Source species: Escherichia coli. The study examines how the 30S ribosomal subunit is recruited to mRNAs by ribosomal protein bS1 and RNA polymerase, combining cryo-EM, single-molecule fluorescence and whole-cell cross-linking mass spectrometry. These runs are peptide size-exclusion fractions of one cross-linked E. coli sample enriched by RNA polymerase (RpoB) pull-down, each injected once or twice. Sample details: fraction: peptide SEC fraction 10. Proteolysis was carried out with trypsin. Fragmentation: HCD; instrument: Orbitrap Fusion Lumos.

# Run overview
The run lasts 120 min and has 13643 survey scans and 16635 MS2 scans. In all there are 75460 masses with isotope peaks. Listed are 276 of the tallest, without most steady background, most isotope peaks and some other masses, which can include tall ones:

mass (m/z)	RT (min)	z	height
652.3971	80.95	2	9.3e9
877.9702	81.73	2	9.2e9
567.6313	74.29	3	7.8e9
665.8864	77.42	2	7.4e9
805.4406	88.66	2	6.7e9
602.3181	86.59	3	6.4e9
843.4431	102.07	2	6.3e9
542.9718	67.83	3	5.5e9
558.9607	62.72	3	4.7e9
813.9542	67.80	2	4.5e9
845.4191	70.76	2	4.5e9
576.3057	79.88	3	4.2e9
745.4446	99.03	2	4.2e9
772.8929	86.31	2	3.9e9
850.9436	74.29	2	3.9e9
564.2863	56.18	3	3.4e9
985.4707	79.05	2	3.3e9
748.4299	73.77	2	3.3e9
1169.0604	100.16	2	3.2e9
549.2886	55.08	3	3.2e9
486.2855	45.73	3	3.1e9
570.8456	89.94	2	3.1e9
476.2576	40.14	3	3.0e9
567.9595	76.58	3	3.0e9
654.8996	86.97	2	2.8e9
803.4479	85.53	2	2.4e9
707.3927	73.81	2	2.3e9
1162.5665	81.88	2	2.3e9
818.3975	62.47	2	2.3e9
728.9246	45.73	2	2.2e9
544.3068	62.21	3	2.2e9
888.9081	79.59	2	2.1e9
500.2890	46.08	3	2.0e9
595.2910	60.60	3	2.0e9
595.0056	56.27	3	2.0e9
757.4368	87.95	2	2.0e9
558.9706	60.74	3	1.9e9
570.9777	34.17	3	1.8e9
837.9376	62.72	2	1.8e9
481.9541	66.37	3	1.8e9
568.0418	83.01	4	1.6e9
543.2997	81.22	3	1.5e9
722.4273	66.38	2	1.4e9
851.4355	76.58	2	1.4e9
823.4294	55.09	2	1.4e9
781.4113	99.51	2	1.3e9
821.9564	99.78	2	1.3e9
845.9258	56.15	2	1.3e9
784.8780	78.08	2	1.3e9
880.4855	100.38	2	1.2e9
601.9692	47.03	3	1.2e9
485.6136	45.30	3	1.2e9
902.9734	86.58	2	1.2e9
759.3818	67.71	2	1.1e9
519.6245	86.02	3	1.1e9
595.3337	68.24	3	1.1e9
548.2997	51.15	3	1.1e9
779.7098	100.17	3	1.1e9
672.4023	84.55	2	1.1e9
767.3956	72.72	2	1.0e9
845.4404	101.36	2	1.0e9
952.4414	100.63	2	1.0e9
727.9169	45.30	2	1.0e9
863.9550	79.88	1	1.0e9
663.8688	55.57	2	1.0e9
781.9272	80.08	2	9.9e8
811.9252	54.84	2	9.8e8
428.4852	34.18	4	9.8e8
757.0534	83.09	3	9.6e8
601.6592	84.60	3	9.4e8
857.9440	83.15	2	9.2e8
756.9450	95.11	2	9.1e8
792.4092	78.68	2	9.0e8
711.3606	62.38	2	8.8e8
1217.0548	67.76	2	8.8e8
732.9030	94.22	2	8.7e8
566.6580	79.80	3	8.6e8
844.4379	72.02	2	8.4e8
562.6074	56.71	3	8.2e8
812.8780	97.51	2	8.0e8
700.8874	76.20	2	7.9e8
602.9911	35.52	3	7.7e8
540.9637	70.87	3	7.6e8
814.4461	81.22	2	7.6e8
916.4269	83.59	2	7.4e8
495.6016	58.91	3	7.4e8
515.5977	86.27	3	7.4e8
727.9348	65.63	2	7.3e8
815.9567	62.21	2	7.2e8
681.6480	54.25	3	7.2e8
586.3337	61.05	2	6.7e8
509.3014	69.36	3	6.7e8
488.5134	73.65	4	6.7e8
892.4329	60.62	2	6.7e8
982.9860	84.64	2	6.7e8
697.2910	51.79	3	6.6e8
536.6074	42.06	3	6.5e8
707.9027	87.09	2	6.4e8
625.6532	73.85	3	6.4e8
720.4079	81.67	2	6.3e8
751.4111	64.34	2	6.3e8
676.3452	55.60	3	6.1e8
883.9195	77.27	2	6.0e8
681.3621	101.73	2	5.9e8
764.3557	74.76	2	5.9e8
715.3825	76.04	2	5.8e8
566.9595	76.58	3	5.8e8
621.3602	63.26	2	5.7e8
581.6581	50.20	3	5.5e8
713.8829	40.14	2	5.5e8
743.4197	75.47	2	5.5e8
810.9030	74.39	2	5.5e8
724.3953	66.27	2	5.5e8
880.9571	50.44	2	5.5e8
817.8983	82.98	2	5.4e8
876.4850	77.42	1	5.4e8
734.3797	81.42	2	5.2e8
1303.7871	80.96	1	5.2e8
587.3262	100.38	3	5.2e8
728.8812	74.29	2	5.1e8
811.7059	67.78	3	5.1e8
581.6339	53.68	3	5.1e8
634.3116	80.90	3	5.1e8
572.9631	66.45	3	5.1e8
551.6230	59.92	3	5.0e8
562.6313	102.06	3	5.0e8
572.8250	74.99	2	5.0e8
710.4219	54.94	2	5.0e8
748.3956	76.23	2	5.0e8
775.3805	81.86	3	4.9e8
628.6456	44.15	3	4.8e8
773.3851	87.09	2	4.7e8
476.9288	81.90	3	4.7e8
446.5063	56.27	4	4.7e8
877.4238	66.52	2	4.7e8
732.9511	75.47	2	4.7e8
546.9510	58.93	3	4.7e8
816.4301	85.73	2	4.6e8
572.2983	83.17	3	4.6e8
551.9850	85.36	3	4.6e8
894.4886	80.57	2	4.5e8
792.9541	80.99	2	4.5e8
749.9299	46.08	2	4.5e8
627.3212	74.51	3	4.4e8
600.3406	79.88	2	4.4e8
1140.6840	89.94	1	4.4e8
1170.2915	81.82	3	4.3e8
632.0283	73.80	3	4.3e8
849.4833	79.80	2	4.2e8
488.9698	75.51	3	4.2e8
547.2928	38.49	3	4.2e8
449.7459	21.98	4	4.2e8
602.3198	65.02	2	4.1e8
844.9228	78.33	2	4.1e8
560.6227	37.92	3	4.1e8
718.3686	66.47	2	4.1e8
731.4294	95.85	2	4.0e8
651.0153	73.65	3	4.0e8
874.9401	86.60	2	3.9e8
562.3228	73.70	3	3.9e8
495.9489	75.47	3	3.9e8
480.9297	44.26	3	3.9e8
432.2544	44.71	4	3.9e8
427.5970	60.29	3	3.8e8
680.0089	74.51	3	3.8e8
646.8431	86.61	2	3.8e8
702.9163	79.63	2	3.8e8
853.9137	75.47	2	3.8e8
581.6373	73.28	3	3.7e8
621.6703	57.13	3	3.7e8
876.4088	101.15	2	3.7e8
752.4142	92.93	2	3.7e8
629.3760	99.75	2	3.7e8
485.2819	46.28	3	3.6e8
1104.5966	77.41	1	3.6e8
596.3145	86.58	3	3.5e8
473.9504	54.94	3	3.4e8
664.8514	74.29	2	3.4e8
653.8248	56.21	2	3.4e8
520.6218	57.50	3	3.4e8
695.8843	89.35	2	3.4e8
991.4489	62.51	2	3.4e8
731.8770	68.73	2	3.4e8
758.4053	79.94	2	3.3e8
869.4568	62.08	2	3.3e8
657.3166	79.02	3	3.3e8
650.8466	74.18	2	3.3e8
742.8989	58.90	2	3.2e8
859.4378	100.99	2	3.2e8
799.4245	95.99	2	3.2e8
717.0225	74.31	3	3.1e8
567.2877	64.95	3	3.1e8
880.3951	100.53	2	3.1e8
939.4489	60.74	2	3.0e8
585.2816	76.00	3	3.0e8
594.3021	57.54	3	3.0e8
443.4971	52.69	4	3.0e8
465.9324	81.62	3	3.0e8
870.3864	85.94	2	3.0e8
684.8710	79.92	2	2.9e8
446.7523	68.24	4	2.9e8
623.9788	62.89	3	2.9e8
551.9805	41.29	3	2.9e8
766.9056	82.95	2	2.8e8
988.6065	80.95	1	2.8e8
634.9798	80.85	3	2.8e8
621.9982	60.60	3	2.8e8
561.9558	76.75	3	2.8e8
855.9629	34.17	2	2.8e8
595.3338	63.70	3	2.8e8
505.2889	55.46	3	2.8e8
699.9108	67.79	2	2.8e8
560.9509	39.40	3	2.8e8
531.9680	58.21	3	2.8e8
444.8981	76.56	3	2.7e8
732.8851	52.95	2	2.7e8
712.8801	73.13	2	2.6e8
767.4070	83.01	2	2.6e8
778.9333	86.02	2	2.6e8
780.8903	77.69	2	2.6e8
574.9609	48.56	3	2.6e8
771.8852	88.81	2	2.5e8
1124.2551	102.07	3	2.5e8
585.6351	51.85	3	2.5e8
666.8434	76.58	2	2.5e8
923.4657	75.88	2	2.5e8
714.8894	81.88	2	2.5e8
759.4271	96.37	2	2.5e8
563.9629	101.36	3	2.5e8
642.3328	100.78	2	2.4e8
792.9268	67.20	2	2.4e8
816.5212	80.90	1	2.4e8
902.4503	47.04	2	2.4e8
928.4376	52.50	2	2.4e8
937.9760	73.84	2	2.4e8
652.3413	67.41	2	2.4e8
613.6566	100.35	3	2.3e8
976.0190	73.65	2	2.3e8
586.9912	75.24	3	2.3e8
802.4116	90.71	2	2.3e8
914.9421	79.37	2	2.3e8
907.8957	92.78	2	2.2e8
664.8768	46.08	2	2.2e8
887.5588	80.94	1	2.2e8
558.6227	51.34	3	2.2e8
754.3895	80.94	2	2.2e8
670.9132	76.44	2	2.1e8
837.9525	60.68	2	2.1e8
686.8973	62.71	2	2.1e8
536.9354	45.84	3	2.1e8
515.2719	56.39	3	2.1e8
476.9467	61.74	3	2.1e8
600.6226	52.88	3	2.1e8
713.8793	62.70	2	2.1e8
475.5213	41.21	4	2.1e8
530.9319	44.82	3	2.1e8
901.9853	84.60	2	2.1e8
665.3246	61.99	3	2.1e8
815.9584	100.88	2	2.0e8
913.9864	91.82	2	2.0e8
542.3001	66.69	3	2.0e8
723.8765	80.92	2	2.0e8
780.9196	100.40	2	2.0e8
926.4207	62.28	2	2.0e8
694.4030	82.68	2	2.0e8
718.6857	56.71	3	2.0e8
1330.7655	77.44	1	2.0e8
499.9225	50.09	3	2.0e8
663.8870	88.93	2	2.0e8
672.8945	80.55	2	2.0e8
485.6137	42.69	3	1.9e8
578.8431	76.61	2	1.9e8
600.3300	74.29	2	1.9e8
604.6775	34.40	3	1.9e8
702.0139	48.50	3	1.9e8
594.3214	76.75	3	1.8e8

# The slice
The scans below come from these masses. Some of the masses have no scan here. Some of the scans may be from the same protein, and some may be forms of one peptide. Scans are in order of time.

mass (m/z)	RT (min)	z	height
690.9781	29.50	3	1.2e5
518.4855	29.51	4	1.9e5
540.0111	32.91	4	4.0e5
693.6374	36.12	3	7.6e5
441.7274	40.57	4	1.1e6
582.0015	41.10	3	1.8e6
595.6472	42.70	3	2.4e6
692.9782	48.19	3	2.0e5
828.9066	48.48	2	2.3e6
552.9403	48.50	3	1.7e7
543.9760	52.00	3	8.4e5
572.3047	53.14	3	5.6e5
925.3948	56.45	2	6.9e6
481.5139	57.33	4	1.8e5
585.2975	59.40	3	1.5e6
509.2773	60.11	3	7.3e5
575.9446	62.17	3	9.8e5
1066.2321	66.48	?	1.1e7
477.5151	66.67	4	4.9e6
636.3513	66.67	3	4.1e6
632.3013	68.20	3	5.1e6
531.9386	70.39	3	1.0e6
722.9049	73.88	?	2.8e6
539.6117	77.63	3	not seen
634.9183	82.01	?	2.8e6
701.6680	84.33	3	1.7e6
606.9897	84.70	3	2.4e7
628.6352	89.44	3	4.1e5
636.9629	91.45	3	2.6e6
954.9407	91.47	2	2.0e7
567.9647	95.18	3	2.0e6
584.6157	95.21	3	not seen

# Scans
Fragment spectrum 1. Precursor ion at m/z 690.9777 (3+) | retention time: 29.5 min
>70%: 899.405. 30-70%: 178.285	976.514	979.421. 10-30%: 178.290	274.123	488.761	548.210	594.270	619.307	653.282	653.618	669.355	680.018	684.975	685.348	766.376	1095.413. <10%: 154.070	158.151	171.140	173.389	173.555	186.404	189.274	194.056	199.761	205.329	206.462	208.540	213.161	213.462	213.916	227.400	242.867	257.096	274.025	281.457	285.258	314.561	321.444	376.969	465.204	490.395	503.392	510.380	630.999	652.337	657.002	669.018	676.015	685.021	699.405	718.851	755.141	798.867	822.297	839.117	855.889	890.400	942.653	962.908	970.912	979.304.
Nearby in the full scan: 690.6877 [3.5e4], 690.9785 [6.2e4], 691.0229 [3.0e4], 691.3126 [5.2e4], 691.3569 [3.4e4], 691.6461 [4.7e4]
Interpretation: IC[Carbamidomethyl]SNC[Carbamidomethyl]GHHEPIFGTGGAEK [very high]
From: Iron-sulfur cluster carrier protein (mrp, P0AF08)
Peak identities: 274.123 is b2+ | 488.761 is y10++ | 548.210 is b9++ | 619.307 is y7+ | 653.282 is b11++ | 684.975 is precursor-H2O+++ | 718.851 is y14++ | 766.376 is y8+ | 798.867 is y15++ | 855.889 is y16++ | 890.400 is y17-H2O++ | 899.405 is y17++ | 962.908 is b18++ | 970.912 is y18-NH3++ | 976.514 is y10+ | 979.421 is y18++ | 1095.413 is b9+

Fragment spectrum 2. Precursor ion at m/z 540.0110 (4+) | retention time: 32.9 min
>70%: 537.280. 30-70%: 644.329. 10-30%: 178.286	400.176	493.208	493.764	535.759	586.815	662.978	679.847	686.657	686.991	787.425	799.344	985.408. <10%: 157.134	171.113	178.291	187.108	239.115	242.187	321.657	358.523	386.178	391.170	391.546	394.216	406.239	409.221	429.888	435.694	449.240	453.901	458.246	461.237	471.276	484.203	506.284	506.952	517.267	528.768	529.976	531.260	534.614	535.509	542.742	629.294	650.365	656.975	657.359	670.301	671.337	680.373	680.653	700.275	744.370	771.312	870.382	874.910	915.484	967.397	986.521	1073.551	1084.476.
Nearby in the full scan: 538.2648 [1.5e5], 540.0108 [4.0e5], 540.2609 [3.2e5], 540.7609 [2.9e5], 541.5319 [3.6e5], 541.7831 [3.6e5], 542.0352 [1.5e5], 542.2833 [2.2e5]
Interpretation: VATHC[Carbamidomethyl]TEADVSAQHIQYAR [very high]
From: 4-hydroxy-2-oxovalerate aldolase (mhpE, Q8X5J8)
Peak identities: 171.113 is b2+ | 187.108 is internal-VS | 239.115 is internal-TH | 358.523 is y9+++ | 391.170 is b7-H2O++ | 391.546 is y10+++ | 394.216 is y6++ | 400.176 is b7++ | 409.221 is b4+ | 429.888 is y11+++ | 435.694 is b8++ | 458.246 is y7++ | 484.203 is b9-H2O++ | 493.208 is b9++ | 493.764 is y8++ | 528.768 is y9-NH3++ | 535.509 is precursor-H2O++++ | 535.759 is precursor-NH3++++ | 537.280 is y4+ | 542.742 is b10++ | 586.815 is y10++ | 629.294 is y16+++ | 644.329 is y11++ | 650.365 is y5+ | 662.978 is y17+++ | 670.301 is b6+ | 671.337 is y12-NH3++ | 679.847 is y12++ | 686.657 is y18+++ | 686.991 is y18+++ 13C | 744.370 is y13++ | 787.425 is y6+ | 799.344 is b7+ | 870.382 is b8+ | 874.910 is b16++ | 915.484 is y7+ | 967.397 is b9-H2O+ | 985.408 is b9+ | 986.521 is y8+ | 1073.551 is y9+ | 1084.476 is b10+

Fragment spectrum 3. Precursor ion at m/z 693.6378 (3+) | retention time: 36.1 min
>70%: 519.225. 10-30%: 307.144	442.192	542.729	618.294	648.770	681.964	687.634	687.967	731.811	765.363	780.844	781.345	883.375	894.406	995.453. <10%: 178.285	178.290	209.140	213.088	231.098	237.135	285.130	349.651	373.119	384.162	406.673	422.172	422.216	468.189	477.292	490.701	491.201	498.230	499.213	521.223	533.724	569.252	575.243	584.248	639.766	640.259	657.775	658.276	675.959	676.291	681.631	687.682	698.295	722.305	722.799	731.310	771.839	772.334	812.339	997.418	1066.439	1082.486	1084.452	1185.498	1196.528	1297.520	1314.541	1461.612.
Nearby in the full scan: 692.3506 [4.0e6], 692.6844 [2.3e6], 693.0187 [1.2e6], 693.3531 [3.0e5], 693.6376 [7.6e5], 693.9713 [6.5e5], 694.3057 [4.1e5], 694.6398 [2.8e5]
Interpretation: HVANM[Oxidation]ENANSTEFVPDC[Carbamidomethyl]K [very high]
From: CTP synthase (pyrG, P0A7E7)
Peak identities: 209.140 is a2+ | 213.088 is internal-PD | 231.098 is internal-TE | 237.135 is b2+ | 285.130 is b5++ | 307.144 is y2+ | 349.651 is b6++ | 373.119 is internal-PDC[Carbamidomethyl] | 406.673 is b7++ | 422.172 is y3+ | 422.216 is b4+ | 442.192 is b8++ | 490.701 is b9-NH3++ | 491.201 is b9-NH3++ 13C | 498.230 is y8++ | 499.213 is b9++ | 519.225 is y4+ | 533.724 is b10-H2O++ | 542.729 is b10++ | 569.252 is b5+ | 584.248 is b11-H2O++ | 618.294 is y5+ | 648.770 is b12-H2O++ | 657.775 is b12++ | 658.276 is b12++ 13C | 687.634 is precursor-H2O+++ | 687.967 is precursor-NH3+++ | 698.295 is b6+ | 722.305 is b13-H2O++ | 722.799 is b13-NH3++ | 731.310 is b13++ | 731.811 is b13++ 13C | 765.363 is y6+ | 771.839 is b14-H2O++ | 772.334 is b14-NH3++ | 780.844 is b14++ | 781.345 is b14++ 13C | 812.339 is b7+ | 883.375 is b8+ | 894.406 is y7+ | 995.453 is y8+ | 997.418 is b9+ | 1066.439 is b10-H2O+ | 1082.486 is y9+ | 1084.452 is b10+ | 1185.498 is b11+ | 1196.528 is y10+ | 1297.520 is b12-NH3+ | 1314.541 is b12+ | 1461.612 is b13+

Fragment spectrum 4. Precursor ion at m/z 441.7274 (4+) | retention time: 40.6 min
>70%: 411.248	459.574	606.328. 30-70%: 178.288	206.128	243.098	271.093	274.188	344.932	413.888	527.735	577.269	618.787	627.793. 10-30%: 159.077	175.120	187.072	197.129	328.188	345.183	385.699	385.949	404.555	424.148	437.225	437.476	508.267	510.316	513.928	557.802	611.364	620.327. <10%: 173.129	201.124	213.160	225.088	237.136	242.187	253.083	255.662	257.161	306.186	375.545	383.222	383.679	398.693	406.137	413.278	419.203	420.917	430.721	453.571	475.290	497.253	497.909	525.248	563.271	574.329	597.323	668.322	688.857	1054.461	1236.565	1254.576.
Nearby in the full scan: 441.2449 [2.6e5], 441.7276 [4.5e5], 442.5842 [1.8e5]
Interpretation: [Gln->pyro-Glu]-QLYHDREEVTVHVR [very high]
From: Ribosomal RNA large subunit methyltransferase M (rlmM, P0ADR7)
Peak identities: 173.129 is internal-VT-CO | 175.120 is y1+ | 197.129 is a2+ | 201.124 is internal-VT | 206.128 is y3++ | 237.136 is internal-VH | 255.662 is y4++ | 257.161 is y2-NH3+ | 274.188 is y2+ | 306.186 is y5++ | 344.932 is y11++++ | 345.183 is y11++++ 13C | 375.545 is y9+++ | 385.699 is y12++++ | 385.949 is y12++++ 13C | 398.693 is b6++ | 411.248 is y3+ | 413.888 is y10+++ | 437.225 is precursor-H2O++++ | 437.476 is precursor-NH3++++ | 459.574 is y11+++ | 497.253 is a4+ | 510.316 is y4+ | 513.928 is y12+++ | 525.248 is b4+ | 527.735 is b8++ | 577.269 is b9++ | 611.364 is y5+ | 618.787 is b10-H2O++ | 620.327 is y10++ | 627.793 is b10++ | 668.322 is b11-H2O++ | 688.857 is y11++ | 1054.461 is b8+ | 1236.565 is b10-H2O+ | 1254.576 is b10+

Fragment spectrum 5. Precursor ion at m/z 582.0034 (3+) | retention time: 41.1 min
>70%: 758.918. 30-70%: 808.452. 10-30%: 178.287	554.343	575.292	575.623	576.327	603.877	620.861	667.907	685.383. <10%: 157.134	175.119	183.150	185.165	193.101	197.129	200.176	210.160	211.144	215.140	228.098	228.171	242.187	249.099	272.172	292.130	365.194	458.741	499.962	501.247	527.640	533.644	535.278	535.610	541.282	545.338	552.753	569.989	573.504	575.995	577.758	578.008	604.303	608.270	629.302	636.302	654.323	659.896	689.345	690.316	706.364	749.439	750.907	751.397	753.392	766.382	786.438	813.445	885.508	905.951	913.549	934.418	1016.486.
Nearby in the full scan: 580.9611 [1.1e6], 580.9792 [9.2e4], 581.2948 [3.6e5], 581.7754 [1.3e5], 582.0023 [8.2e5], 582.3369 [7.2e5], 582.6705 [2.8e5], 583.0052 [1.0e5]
Interpretation: KVFEGNRPTNSILLR [high]
From: Glucose-6-phosphate isomerase (pgi, P0A6T2)
Peak identities: 175.119 is y1+ | 200.176 is a2+ | 210.160 is b2-H2O+ | 211.144 is b2-NH3+ | 228.171 is b2+ | 575.995 is precursor-H2O+++ | 576.327 is precursor-NH3+++ | 620.861 is y11++ | 685.383 is y12++ | 758.918 is y13++ | 808.452 is y14++ | 813.445 is b7-H2O+ | 913.549 is y8+

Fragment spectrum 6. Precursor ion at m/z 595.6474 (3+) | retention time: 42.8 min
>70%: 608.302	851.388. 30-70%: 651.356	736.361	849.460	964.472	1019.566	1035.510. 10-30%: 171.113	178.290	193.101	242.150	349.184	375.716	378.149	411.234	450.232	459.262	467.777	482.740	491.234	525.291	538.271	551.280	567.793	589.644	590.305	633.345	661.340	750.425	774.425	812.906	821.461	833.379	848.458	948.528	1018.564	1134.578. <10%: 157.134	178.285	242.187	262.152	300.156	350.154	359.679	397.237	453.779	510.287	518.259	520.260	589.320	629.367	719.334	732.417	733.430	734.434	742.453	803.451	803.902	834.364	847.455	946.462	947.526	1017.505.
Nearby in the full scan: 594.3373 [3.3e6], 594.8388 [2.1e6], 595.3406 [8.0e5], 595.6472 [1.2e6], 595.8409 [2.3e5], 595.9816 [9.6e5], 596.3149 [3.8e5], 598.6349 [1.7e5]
Interpretation: no reliable match

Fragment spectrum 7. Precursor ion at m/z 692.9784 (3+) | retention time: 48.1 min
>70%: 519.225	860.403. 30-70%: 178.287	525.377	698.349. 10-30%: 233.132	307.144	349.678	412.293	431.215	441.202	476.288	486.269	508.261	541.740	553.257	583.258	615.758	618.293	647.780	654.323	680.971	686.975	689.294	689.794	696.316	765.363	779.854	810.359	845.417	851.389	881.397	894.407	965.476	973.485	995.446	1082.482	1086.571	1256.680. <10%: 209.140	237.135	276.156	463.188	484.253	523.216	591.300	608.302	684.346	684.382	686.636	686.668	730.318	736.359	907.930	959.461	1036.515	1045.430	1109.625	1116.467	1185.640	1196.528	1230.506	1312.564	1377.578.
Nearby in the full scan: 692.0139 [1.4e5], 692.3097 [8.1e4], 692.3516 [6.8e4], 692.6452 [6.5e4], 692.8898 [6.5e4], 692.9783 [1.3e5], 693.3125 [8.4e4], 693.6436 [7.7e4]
Compared with scan 3, the neutral mass is about 1.98 Da lighter. The peaks in common include scan 3's b2+, y2+, y4+, y5+, y6+, y7+ and y10+. Shifted by that mass, divided by the ion's charge: that scan's b6+ to 696.316, b7+ to 810.359, b8+ to 881.397, b8++ to 441.202, b9+ to 995.446.
Interpretation: HVANME[Methyl]NANSTEFVPDC[Carbamidomethyl]K [high]
From: CTP synthase (pyrG, P0A7E7)
Peak identities: 209.140 is a2+ | 237.135 is b2+ | 307.144 is y2+ | 441.202 is b8++ | 519.225 is y4+ | 541.740 is b10++ | 553.257 is b5+ | 583.258 is b11-H2O++ | 618.293 is y5+ | 647.780 is b12-H2O++ | 686.975 is precursor-H2O+++ | 696.316 is b6+ | 730.318 is b13++ | 765.363 is y6+ | 779.854 is b14++ | 810.359 is b7+ | 881.397 is b8+ | 894.407 is y7+ | 995.446 is b9+ | 1196.528 is y10+ | 1312.564 is b12+

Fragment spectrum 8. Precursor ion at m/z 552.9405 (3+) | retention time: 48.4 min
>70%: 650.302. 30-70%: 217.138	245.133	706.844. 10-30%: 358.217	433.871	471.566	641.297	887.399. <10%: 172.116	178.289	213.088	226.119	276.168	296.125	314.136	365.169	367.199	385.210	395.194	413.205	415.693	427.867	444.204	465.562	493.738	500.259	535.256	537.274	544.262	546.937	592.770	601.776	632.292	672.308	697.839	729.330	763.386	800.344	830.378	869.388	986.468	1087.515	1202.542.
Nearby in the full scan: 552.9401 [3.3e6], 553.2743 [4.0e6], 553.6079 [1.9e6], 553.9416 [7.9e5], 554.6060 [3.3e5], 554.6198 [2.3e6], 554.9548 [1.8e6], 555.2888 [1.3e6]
Interpretation: MLLPDTVGTGGDSHTR [very high]
From: Aconitate hydratase B (acnB, P36683)
Peak identities: 213.088 is internal-PD | 217.138 is a2+ | 245.133 is b2+ | 276.168 is y2+ | 296.125 is internal-PDT-H2O | 314.136 is internal-PDT | 358.217 is b3+ | 365.169 is y7++ | 413.205 is internal-PDTV | 415.693 is y8++ | 433.871 is y13+++ | 444.204 is y9++ | 471.566 is y14+++ | 493.738 is y10++ | 500.259 is y4+ | 535.256 is y11-H2O++ | 544.262 is y11++ | 546.937 is precursor-H2O+++ | 592.770 is y12-H2O++ | 601.776 is y12++ | 641.297 is y13-H2O++ | 650.302 is y13++ | 672.308 is y6+ | 697.839 is y14-H2O++ | 706.844 is y14++ | 729.330 is y7+ | 763.386 is y15++ | 830.378 is y8+ | 869.388 is y9-H2O+ | 887.399 is y9+ | 986.468 is y10+ | 1087.515 is y11+ | 1202.542 is y12+

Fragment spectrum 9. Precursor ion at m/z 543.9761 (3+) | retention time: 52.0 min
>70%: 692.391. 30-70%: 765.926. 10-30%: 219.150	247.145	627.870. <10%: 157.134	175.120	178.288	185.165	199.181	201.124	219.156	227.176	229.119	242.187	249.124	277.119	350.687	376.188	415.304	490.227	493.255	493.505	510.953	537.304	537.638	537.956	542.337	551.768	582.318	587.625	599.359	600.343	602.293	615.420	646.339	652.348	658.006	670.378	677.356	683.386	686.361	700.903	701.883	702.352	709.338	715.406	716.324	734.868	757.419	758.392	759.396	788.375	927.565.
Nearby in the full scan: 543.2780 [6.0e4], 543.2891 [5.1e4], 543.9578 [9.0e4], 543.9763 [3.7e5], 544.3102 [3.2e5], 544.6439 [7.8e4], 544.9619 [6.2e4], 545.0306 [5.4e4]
Interpretation: VFEGNRPTNSILLR[Methyl] [moderate]
From: Glucose-6-phosphate isomerase (pgi, P0A6T2), if the peptide is right
Peak identities: 199.181 is internal-IL-CO | 201.124 is internal-SI | 219.150 is a2+ | 227.176 is internal-IL | 247.145 is b2+ | 249.124 is internal-FE-CO | 277.119 is internal-FE | 376.188 is b3+ | 415.304 is y3+ | 510.953 is y13+++ | 542.337 is y9++ | 551.768 is b10++ | 599.359 is y10++ | 615.420 is y5+ | 627.870 is y11++ | 683.386 is y12-H2O++ | 692.391 is y12++ | 757.419 is y13-NH3++ | 765.926 is y13++ | 927.565 is y8+

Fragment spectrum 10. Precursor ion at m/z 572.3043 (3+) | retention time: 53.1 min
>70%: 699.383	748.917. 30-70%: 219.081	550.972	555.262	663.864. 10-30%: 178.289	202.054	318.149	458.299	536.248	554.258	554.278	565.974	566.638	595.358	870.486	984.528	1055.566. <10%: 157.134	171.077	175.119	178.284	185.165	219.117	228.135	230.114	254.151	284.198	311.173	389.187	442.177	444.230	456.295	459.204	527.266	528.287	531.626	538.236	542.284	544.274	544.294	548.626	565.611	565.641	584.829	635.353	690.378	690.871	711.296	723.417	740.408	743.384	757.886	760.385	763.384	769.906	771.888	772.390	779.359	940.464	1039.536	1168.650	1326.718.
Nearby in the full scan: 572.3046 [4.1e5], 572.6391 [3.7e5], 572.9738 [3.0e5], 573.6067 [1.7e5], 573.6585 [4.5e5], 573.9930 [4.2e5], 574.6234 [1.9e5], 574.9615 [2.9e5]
Interpretation: AM[Oxidation]VAGTLANFQHPTLK [very high]
From: Iron-sulfur cluster carrier protein (mrp, P0AF08)
Peak identities: 219.081 is b2+ | 228.135 is internal-VAG | 230.114 is internal-AGT | 254.151 is b3-CH4SO+ | 318.149 is b3+ | 389.187 is b4+ | 458.299 is y4+ | 528.287 is y9++ | 548.626 is y15+++ | 550.972 is precursor-CH4SO+++ | 584.829 is y10++ | 595.358 is y5+ | 635.353 is y11++ | 663.864 is y12++ | 690.378 is y13-H2O++ | 690.871 is y13-NH3++ | 699.383 is y13++ | 723.417 is y6+ | 740.408 is y14-NH3++ | 748.917 is y14++ | 870.486 is y7+ | 984.528 is y8+ | 1055.566 is y9+ | 1168.650 is y10+ | 1326.718 is y12+

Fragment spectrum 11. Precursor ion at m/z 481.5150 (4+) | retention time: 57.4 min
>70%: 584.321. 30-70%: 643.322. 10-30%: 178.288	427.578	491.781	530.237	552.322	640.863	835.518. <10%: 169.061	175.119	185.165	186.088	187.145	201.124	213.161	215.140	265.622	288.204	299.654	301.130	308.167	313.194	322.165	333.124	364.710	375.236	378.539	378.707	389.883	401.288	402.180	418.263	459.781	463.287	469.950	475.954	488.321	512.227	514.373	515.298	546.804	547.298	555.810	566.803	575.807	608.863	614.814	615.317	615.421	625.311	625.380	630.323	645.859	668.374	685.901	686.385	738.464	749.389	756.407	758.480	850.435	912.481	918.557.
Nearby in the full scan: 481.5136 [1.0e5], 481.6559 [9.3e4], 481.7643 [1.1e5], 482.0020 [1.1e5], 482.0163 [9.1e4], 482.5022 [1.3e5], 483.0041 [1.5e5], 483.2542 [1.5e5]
Interpretation: YHTQLLGQM[Oxidation]PLHISLR [very high]
From: Iron-sulfur cluster carrier protein (mrp, P0AF08)
Peak identities: 175.119 is y1+ | 186.088 is internal-GQ | 201.124 is internal-IS | 265.622 is b4++ | 288.204 is y2+ | 301.130 is b2+ | 313.194 is y5++ | 322.165 is b5++ | 333.124 is internal-GQM[Oxidation] | 375.236 is y3+ | 378.707 is b6++ | 389.883 is y10+++ | 402.180 is b3+ | 418.263 is y7++ | 427.578 is y11+++ | 459.781 is y8-CH4SO++ | 488.321 is y4+ | 491.781 is y8++ | 512.227 is b4-H2O+ | 530.237 is b4+ | 546.804 is y9-H2O++ | 547.298 is y9-NH3++ | 552.322 is y10-CH4SO++ | 555.810 is y9++ | 575.807 is y10-NH3++ | 584.321 is y10++ | 608.863 is y11-CH4SO++ | 625.311 is b5-H2O+ | 625.380 is y5+ | 640.863 is y11++ | 643.322 is b5+ | 738.464 is y6+ | 756.407 is b6+ | 835.518 is y7+ | 918.557 is y8-CH4SO+

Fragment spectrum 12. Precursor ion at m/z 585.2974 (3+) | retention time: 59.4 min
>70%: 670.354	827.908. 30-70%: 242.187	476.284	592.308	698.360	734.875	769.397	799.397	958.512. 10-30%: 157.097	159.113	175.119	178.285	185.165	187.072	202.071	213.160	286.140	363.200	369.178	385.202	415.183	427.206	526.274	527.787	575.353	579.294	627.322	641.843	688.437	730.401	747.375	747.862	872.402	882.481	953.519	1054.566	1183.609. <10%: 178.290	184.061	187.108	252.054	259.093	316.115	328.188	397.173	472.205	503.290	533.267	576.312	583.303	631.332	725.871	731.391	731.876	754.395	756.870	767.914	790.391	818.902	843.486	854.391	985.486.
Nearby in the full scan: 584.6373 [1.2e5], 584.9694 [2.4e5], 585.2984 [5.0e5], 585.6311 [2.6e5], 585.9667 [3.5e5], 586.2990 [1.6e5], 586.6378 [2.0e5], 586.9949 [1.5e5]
Interpretation: VGEEGVETALAATVHDR [very high]
From: Histidine biosynthesis bifunctional protein HisIE (hisI, Q9S5G3)
Peak identities: 157.097 is b2+ | 175.119 is y1+ | 187.072 is internal-GE | 259.093 is internal-EE | 286.140 is b3+ | 316.115 is internal-GEE | 385.202 is y7++ | 397.173 is b4-H2O+ | 415.183 is b4+ | 427.206 is y3+ | 472.205 is b5+ | 526.274 is y4+ | 527.787 is y10++ | 533.267 is y15+++ | 579.294 is precursor-H2O+++ | 583.303 is y11-H2O++ | 592.308 is y11++ | 627.322 is y5+ | 641.843 is y12++ | 670.354 is y13++ | 698.360 is y6+ | 725.871 is y14-H2O++ | 734.875 is y14++ | 769.397 is y7+ | 790.391 is b16++ | 799.397 is y15++ | 818.902 is y16-H2O++ | 827.908 is y16++ | 854.391 is b9-H2O+ | 872.402 is b9+ | 882.481 is y8+ | 953.519 is y9+ | 985.486 is b10+ | 1054.566 is y10+ | 1183.609 is y11+

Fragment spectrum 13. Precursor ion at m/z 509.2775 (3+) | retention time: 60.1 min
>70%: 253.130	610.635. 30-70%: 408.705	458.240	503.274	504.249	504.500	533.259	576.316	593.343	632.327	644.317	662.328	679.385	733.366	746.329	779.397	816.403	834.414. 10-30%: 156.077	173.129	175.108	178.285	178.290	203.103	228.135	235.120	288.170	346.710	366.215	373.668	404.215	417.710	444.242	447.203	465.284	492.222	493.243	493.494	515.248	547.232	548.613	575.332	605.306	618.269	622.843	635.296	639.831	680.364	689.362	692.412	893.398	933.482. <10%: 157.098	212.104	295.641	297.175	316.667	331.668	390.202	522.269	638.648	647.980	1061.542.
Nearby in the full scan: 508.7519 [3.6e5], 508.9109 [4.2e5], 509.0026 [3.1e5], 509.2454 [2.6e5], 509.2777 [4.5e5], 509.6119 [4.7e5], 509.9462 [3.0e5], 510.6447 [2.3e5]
Interpretation: RGDYLGATVQVIPH [very high]
From: CTP synthase (pyrG, P0A7E7)
Peak identities: 156.077 is y1+ | 228.135 is internal-VQ | 235.120 is y2-H2O+ | 253.130 is y2+ | 297.175 is y5++ | 331.668 is b6++ | 346.710 is y6++ | 366.215 is y3+ | 408.705 is b8-H2O++ | 417.710 is b8++ | 458.240 is b9-H2O++ | 465.284 is y4+ | 492.222 is b4+ | 503.274 is precursor-H2O+++ | 522.269 is b10-H2O++ | 576.316 is y5-NH3+ | 593.343 is y5+ | 605.306 is b5+ | 644.317 is b6-H2O+ | 662.328 is b6+ | 692.412 is y6+ | 733.366 is b7+ | 816.403 is b8-H2O+ | 834.414 is b8+ | 933.482 is b9+ | 1061.542 is b10+

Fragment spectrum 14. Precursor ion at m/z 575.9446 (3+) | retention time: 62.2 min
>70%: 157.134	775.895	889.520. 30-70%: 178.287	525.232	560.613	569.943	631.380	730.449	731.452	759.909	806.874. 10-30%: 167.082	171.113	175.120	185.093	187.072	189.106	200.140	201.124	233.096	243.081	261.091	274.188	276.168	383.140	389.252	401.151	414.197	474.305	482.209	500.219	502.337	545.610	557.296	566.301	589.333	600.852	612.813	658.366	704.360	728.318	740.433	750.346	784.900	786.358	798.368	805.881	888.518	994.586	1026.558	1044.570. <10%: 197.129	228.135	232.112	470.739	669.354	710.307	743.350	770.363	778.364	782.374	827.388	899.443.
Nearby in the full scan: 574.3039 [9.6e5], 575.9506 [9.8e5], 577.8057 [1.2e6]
Interpretation: LGAQQC[Carbamidomethyl]QLVDDSLVR plus an aluminium ion in place of three protons (+23.958 Da), site not determined [high]
From: CTP synthase (pyrG, P0A7E7)
Peak identities: 171.113 is b2+ | 175.120 is y1+ | 274.188 is y2+ | 414.197 is y7++ | 470.739 is y8++ | 474.305 is y4+ | 569.943 is precursor-H2O+++ | 589.333 is y5+ | 710.307 is y6-H2O+ | 728.318 is y6+ | 778.364 is y13++ | 786.358 is b7+ | 806.874 is y14++ | 827.388 is y7+ | 899.443 is b8+

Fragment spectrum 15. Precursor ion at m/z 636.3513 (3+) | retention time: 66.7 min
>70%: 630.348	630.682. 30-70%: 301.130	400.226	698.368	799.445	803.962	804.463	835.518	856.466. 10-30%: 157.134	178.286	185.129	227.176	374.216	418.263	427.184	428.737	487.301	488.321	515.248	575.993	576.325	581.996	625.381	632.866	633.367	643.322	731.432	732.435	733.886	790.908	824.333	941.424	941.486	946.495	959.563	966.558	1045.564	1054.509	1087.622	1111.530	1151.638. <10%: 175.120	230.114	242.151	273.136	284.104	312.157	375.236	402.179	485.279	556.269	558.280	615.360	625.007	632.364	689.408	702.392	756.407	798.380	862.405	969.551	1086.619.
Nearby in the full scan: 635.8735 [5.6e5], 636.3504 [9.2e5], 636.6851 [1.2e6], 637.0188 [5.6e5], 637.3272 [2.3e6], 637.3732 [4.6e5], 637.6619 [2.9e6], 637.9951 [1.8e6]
Against scan 11, the neutral mass is about 16.00 Da lighter. The peaks in common include that scan's b5+, b6+, y1+, y3+, y4+, y5+, y7+ and y7++. Moved by the same mass, divided by the ion's charge: that scan's y10++ to 576.325, y11++ to 632.866.
Interpretation: YHTQLLGQMPLHISLR [very high]
From: Iron-sulfur cluster carrier protein (mrp, P0AF08)
Peak identities: 175.120 is y1+ | 227.176 is internal-LL | 230.114 is internal-TQ | 242.151 is internal-QL | 273.136 is a2+ | 301.130 is b2+ | 375.236 is y3+ | 402.179 is b3+ | 418.263 is y7++ | 488.321 is y4+ | 576.325 is y10++ | 581.996 is y15+++ | 625.381 is y5+ | 630.348 is precursor-H2O+++ | 630.682 is precursor-NH3+++ | 632.866 is y11++ | 633.367 is y11++ 13C | 643.322 is b5+ | 689.408 is y12++ | 756.407 is b6+ | 803.962 is y14++ | 804.463 is y14++ 13C | 835.518 is y7+ | 941.486 is b8+ | 966.558 is y8+ | 1054.509 is b9-H2O+ | 1151.638 is y10+
Probably co-isolated: DTINAPAEELGPSQLAQR, charge 3, m/z 637.33; its peaks: 374.216 is y3+ | 487.301 is y4+ | 515.248 is b5+ | 615.360 is y5+ | 702.392 is y6+ | 799.445 is y7+ | 856.466 is y8+ | 941.424 is b9+ | 969.551 is y9+ | 1111.530 is b11+

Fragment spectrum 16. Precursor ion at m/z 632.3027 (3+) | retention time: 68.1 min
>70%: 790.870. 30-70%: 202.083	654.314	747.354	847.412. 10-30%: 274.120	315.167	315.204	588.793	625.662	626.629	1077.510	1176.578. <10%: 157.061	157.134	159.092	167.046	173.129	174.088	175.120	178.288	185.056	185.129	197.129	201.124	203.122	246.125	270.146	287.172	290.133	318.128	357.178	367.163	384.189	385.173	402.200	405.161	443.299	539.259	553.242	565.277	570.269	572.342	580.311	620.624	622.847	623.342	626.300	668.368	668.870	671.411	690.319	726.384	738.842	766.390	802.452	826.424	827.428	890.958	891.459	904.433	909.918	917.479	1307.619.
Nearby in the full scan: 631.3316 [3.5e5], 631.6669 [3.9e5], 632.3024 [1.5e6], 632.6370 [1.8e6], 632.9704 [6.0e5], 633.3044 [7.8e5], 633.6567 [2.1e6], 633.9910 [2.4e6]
Interpretation: SNISWMVC[Carbamidomethyl]DMVEKPAK [very high]
From: Ribosomal RNA large subunit methyltransferase M (rlmM, P0ADR7)
Peak identities: 159.092 is imm. W | 174.088 is a2+ | 185.056 is b2-NH3+ | 201.124 is y2-NH3+ | 202.083 is b2+ | 246.125 is internal-SW-CO | 274.120 is internal-SW | 287.172 is a3+ | 290.133 is internal-WM-CO | 315.167 is b3+ | 315.204 is y3+ | 318.128 is internal-WM | 384.189 is b4-H2O+ | 385.173 is b4-NH3+ | 402.200 is b4+ | 405.161 is internal-SWM | 443.299 is y4+ | 539.259 is y9++ | 565.277 is y14+++ | 570.269 is b5-H2O+ | 572.342 is y5+ | 588.793 is y10++ | 626.300 is precursor-H2O+++ | 626.629 is precursor-NH3+++ | 654.314 is y11++ | 671.411 is y6+ | 738.842 is y12-NH3++ | 747.354 is y12++ | 790.870 is y13++ | 802.452 is y7+ | 847.412 is y14++ | 904.433 is y15++ | 917.479 is y8+ | 1077.510 is y9+ | 1176.578 is y10+ | 1307.619 is y11+

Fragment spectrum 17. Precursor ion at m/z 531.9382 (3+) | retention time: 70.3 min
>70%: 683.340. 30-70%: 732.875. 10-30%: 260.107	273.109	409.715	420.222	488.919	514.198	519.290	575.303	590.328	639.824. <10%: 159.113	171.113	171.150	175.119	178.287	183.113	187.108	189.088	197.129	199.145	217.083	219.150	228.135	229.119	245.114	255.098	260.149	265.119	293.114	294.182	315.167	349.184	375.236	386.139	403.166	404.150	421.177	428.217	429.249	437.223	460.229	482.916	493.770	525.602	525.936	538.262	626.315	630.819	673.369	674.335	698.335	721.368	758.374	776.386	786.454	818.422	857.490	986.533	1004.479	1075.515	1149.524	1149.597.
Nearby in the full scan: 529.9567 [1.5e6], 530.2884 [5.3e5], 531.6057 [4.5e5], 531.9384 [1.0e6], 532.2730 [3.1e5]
Interpretation: VVFVDESPMAVASSR [very high]
From: Ribosomal RNA large subunit methyltransferase G (rlmG, P42596)
Peak identities: 171.150 is a2+ | 175.119 is y1+ | 199.145 is b2+ | 260.149 is y5++ | 349.184 is y3+ | 409.715 is y8++ | 420.222 is y4+ | 519.290 is y5+ | 525.936 is precursor-H2O+++ | 590.328 is y6+ | 698.335 is y13++ | 721.368 is y7+ | 758.374 is b7-H2O+ | 776.386 is b7+ | 818.422 is y8+ | 1004.479 is b9+ | 1075.515 is b10+ | 1149.524 is y11+

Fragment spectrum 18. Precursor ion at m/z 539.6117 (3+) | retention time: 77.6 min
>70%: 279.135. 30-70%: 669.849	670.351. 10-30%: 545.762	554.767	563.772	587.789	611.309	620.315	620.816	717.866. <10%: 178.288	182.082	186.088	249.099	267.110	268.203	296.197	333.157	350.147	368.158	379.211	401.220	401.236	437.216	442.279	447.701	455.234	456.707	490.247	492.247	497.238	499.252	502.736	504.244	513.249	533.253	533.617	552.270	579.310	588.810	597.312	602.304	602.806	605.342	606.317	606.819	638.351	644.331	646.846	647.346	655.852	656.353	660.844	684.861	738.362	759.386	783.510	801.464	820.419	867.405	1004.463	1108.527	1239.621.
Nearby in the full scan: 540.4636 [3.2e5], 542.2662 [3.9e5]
Interpretation: EHTLFM[Oxidation]HLTLVPY [very high]
From: CTP synthase (pyrG, P0A7E7)
Peak identities: 182.082 is y1+ | 249.099 is b2-H2O+ | 267.110 is b2+ | 279.135 is y2+ | 350.147 is b3-H2O+ | 368.158 is b3+ | 447.701 is b7-H2O++ | 456.707 is b7++ | 504.244 is b8-H2O++ | 513.249 is b8++ | 554.767 is b9-H2O++ | 563.772 is b9++ | 611.309 is b10-H2O++ | 620.315 is b10++ | 620.816 is b10++ 13C | 660.844 is b11-H2O++ | 669.849 is b11++ | 670.351 is b11++ 13C | 1108.527 is b9-H2O+ | 1239.621 is b10+

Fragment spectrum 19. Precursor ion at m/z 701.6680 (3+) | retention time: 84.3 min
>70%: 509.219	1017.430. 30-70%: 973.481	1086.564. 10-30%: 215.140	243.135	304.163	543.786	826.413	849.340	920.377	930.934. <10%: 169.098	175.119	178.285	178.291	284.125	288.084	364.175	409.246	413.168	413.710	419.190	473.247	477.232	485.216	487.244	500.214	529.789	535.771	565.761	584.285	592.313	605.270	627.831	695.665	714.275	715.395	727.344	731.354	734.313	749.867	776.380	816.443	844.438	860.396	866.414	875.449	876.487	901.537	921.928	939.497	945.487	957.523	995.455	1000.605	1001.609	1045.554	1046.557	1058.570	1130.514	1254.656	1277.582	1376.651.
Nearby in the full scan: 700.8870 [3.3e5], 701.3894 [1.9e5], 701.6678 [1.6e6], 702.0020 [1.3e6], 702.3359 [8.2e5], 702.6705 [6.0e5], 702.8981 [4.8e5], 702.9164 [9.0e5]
Interpretation: LEEAFHVFIPADEWDER [very high]
From: Ribosomal RNA large subunit methyltransferase M (rlmM, P0ADR7)
Peak identities: 169.098 is internal-PA | 175.119 is y1+ | 215.140 is a2+ | 243.135 is b2+ | 284.125 is internal-PAD | 304.163 is y2+ | 364.175 is b6++ | 413.168 is internal-PADE | 413.710 is b7++ | 419.190 is y3+ | 485.216 is internal-EAFH | 487.244 is b8++ | 500.214 is y8-H2O++ | 509.219 is y8++ | 543.786 is b9++ | 565.761 is y9++ | 592.313 is b10++ | 605.270 is y4+ | 627.831 is b11++ | 695.665 is precursor-H2O+++ | 714.275 is internal-PADEWD | 727.344 is b6+ | 734.313 is y5+ | 749.867 is b13++ | 826.413 is b7+ | 849.340 is y6+ | 866.414 is y14++ | 920.377 is y7+ | 921.928 is y15-H2O++ | 930.934 is y15++ | 945.487 is a8+ | 973.481 is b8+ | 995.455 is y16++ | 1017.430 is y8+ | 1058.570 is a9+ | 1086.564 is b9+ | 1130.514 is y9+ | 1254.656 is b11+ | 1277.582 is y10+ | 1376.651 is y11+

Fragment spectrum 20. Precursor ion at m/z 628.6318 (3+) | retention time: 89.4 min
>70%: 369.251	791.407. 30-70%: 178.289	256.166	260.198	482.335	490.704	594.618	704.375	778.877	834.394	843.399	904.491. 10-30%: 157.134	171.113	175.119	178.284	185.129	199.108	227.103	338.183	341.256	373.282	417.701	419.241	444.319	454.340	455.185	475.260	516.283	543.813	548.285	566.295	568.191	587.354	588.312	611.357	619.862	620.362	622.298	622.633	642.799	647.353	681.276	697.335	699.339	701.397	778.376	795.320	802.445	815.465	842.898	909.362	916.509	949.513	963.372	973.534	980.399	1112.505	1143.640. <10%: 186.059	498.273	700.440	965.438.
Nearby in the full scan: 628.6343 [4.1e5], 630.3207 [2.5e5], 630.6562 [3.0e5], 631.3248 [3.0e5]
Interpretation: C[Carbamidomethyl]EFMINNALSGVEPFR [very high]
From: Ribosomal RNA large subunit methyltransferase G (rlmG, P42596)
Peak identities: 175.119 is y1+ | 419.241 is y3+ | 548.285 is y4+ | 568.191 is b4+ | 622.633 is precursor-H2O+++ | 647.353 is y5+ | 681.276 is b5+ | 704.375 is y6+ | 791.407 is y7+ | 795.320 is b6+ | 904.491 is y8+ | 909.362 is b7+ | 963.372 is b8-NH3+ | 980.399 is b8+
Probably co-isolated: TPEGTITAFMHMVEYR, charge 3, m/z 628.30; its peaks: 199.108 is b2+ | 338.183 is y2+ | 566.295 is y4+ | 697.335 is y5+ | 834.394 is y6+ | 965.438 is y7+ | 1112.505 is y8+

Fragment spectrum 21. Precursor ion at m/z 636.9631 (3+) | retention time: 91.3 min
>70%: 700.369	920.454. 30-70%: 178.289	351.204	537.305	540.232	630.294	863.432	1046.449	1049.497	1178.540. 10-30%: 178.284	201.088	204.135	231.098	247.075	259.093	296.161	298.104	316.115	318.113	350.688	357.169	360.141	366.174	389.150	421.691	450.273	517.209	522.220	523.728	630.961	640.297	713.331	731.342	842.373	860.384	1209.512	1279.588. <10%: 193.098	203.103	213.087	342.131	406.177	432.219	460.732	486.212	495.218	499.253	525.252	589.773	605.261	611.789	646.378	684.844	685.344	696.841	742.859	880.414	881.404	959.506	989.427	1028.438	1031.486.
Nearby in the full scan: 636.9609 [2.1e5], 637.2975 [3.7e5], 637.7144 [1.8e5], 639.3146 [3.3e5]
Interpretation: MDAAQLTEEGYYSVFGK [very high]
From: Aconitate hydratase B (acnB, P36683)
Peak identities: 203.103 is internal-TE-CO | 204.135 is y2+ | 213.087 is internal-TE-H2O | 231.098 is internal-TE | 247.075 is b2+ | 259.093 is internal-EE | 298.104 is internal-EEG-H2O | 316.115 is internal-EEG | 318.113 is b3+ | 342.131 is internal-TEE-H2O | 350.688 is y6++ | 351.204 is y3+ | 360.141 is internal-TEE | 389.150 is b4+ | 432.219 is y7++ | 450.273 is y4+ | 460.732 is y8++ | 517.209 is b5+ | 525.252 is y9++ | 537.305 is y5+ | 589.773 is y10++ | 630.294 is b6+ | 630.961 is precursor-H2O+++ | 640.297 is y11++ | 696.841 is y12++ | 700.369 is y6+ | 713.331 is b7-H2O+ | 731.342 is b7+ | 842.373 is b8-H2O+ | 860.384 is b8+ | 863.432 is y7+ | 880.414 is y16-H2O++ | 920.454 is y8+ | 989.427 is b9+ | 1028.438 is b10-H2O+ | 1031.486 is y9-H2O+ | 1046.449 is b10+ | 1049.497 is y9+ | 1178.540 is y10+ | 1209.512 is b11+ | 1279.588 is y11+

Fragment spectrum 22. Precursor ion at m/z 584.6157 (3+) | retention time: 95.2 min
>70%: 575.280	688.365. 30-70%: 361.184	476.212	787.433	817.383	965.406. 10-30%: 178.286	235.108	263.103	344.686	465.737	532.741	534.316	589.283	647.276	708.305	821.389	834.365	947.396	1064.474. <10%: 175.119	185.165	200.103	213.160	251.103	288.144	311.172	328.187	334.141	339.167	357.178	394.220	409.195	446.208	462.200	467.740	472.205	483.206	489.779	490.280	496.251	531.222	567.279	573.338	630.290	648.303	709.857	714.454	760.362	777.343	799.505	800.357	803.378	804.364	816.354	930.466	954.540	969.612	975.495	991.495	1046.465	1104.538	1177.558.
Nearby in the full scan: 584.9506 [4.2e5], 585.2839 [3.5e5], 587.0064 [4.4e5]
Interpretation: DFAQSVEGMVLVDGER [very high]
From: Type IV methyl-directed restriction enzyme EcoKMrr (mrr, P24202)
Peak identities: 175.119 is y1+ | 185.165 is internal-VL-CO | 200.103 is internal-AQ | 213.160 is internal-VL | 235.108 is a2+ | 263.103 is b2+ | 288.144 is y5++ | 328.187 is internal-LVD | 334.141 is b3+ | 344.686 is y6++ | 361.184 is y3+ | 394.220 is y7++ | 462.200 is b4+ | 476.212 is y4+ | 531.222 is b5-H2O+ | 575.280 is y5+ | 630.290 is b6-H2O+ | 648.303 is b6+ | 688.365 is y6+ | 709.857 is y13++ | 777.343 is b7+ | 787.433 is y7+ | 816.354 is b8-H2O+ | 834.365 is b8+ | 947.396 is b9-H2O+ | 965.406 is b9+ | 975.495 is y9+ | 1046.465 is b10-H2O+ | 1064.474 is b10+ | 1104.538 is y10+ | 1177.558 is b11+

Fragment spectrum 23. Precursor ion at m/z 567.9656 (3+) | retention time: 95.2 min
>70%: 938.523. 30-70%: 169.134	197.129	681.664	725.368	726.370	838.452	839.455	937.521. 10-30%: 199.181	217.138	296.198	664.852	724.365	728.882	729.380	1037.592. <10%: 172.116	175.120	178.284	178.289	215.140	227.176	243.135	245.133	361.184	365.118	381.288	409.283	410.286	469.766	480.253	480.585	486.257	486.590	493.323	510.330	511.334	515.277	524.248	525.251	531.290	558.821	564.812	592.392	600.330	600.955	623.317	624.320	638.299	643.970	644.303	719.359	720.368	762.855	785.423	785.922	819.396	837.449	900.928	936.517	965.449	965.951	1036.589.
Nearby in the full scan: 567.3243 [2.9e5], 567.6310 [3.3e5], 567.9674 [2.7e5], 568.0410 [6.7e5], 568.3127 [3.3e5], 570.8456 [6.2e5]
Interpretation: no reliable match

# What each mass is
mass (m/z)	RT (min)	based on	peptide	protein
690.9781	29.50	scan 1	IC[Carbamidomethyl]SNC[Carbamidomethyl]GHHEPIFGTGGAEK	mrp
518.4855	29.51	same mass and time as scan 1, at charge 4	IC[Carbamidomethyl]SNC[Carbamidomethyl]GHHEPIFGTGGAEK	mrp
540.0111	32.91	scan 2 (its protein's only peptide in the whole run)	VATHC[Carbamidomethyl]TEADVSAQHIQYAR	mhpE (rests on one peptide)
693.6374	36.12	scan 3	HVANM[Oxidation]ENANSTEFVPDC[Carbamidomethyl]K	pyrG
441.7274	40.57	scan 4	[Gln->pyro-Glu]-QLYHDREEVTVHVR	rlmM
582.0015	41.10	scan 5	KVFEGNRPTNSILLR	pgi
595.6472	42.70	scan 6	unknown	-
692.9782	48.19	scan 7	HVANME[Methyl]NANSTEFVPDC[Carbamidomethyl]K	pyrG
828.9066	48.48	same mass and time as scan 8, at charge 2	MLLPDTVGTGGDSHTR	acnB
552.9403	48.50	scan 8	MLLPDTVGTGGDSHTR	acnB
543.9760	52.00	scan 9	VFEGNRPTNSILLR[Methyl] (uncertain)	pgi, if the peptide is right
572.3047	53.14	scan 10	AM[Oxidation]VAGTLANFQHPTLK	mrp
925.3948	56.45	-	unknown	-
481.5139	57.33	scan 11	YHTQLLGQM[Oxidation]PLHISLR	mrp
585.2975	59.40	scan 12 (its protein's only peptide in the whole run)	VGEEGVETALAATVHDR	hisI (rests on one peptide)
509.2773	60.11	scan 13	RGDYLGATVQVIPH	pyrG
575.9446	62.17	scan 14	LGAQQC[Carbamidomethyl]QLVDDSLVR plus an aluminium ion in place of three protons (+23.958 Da), site not determined	pyrG
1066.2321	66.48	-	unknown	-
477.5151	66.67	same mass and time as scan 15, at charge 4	YHTQLLGQMPLHISLR	mrp
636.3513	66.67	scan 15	YHTQLLGQMPLHISLR	mrp
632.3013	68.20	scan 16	SNISWMVC[Carbamidomethyl]DMVEKPAK	rlmM
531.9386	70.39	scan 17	VVFVDESPMAVASSR	rlmG
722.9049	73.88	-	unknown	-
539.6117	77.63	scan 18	EHTLFM[Oxidation]HLTLVPY	pyrG
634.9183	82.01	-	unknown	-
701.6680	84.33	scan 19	LEEAFHVFIPADEWDER	rlmM
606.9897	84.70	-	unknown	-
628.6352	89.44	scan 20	C[Carbamidomethyl]EFMINNALSGVEPFR	rlmG
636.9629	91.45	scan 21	MDAAQLTEEGYYSVFGK	acnB
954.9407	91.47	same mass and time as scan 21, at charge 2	MDAAQLTEEGYYSVFGK	acnB
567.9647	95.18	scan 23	unknown	-
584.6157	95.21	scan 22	DFAQSVEGMVLVDGER	mrr

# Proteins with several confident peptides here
- Scans 1, 10, 11 and 15: 3 peptides of Iron-sulfur cluster carrier protein (mrp, P0AF08). These scans cover residues 15-30, 282-300 and 305-320 of its 369 residues.
- Scans 3, 7, 13, 14 and 18: 4 peptides of CTP synthase (pyrG, P0A7E7). These scans cover residues 105-118, 167-179, 392-409 and 441-455 of its 545 residues.
- Scans 4, 16 and 19: 3 peptides of Ribosomal RNA large subunit methyltransferase M (rlmM, P0ADR7). These scans cover residues 192-208, 269-284 and 340-353 of its 366 residues.
- Scans 8 and 21: 2 peptides of Aconitate hydratase B (acnB, P36683). These scans cover residues 486-501 and 743-759 of its 865 residues.
- Scans 17 and 20: 2 peptides of Ribosomal RNA large subunit methyltransferase G (rlmG, P42596). These scans cover residues 255-269 and 283-298 of its 378 residues.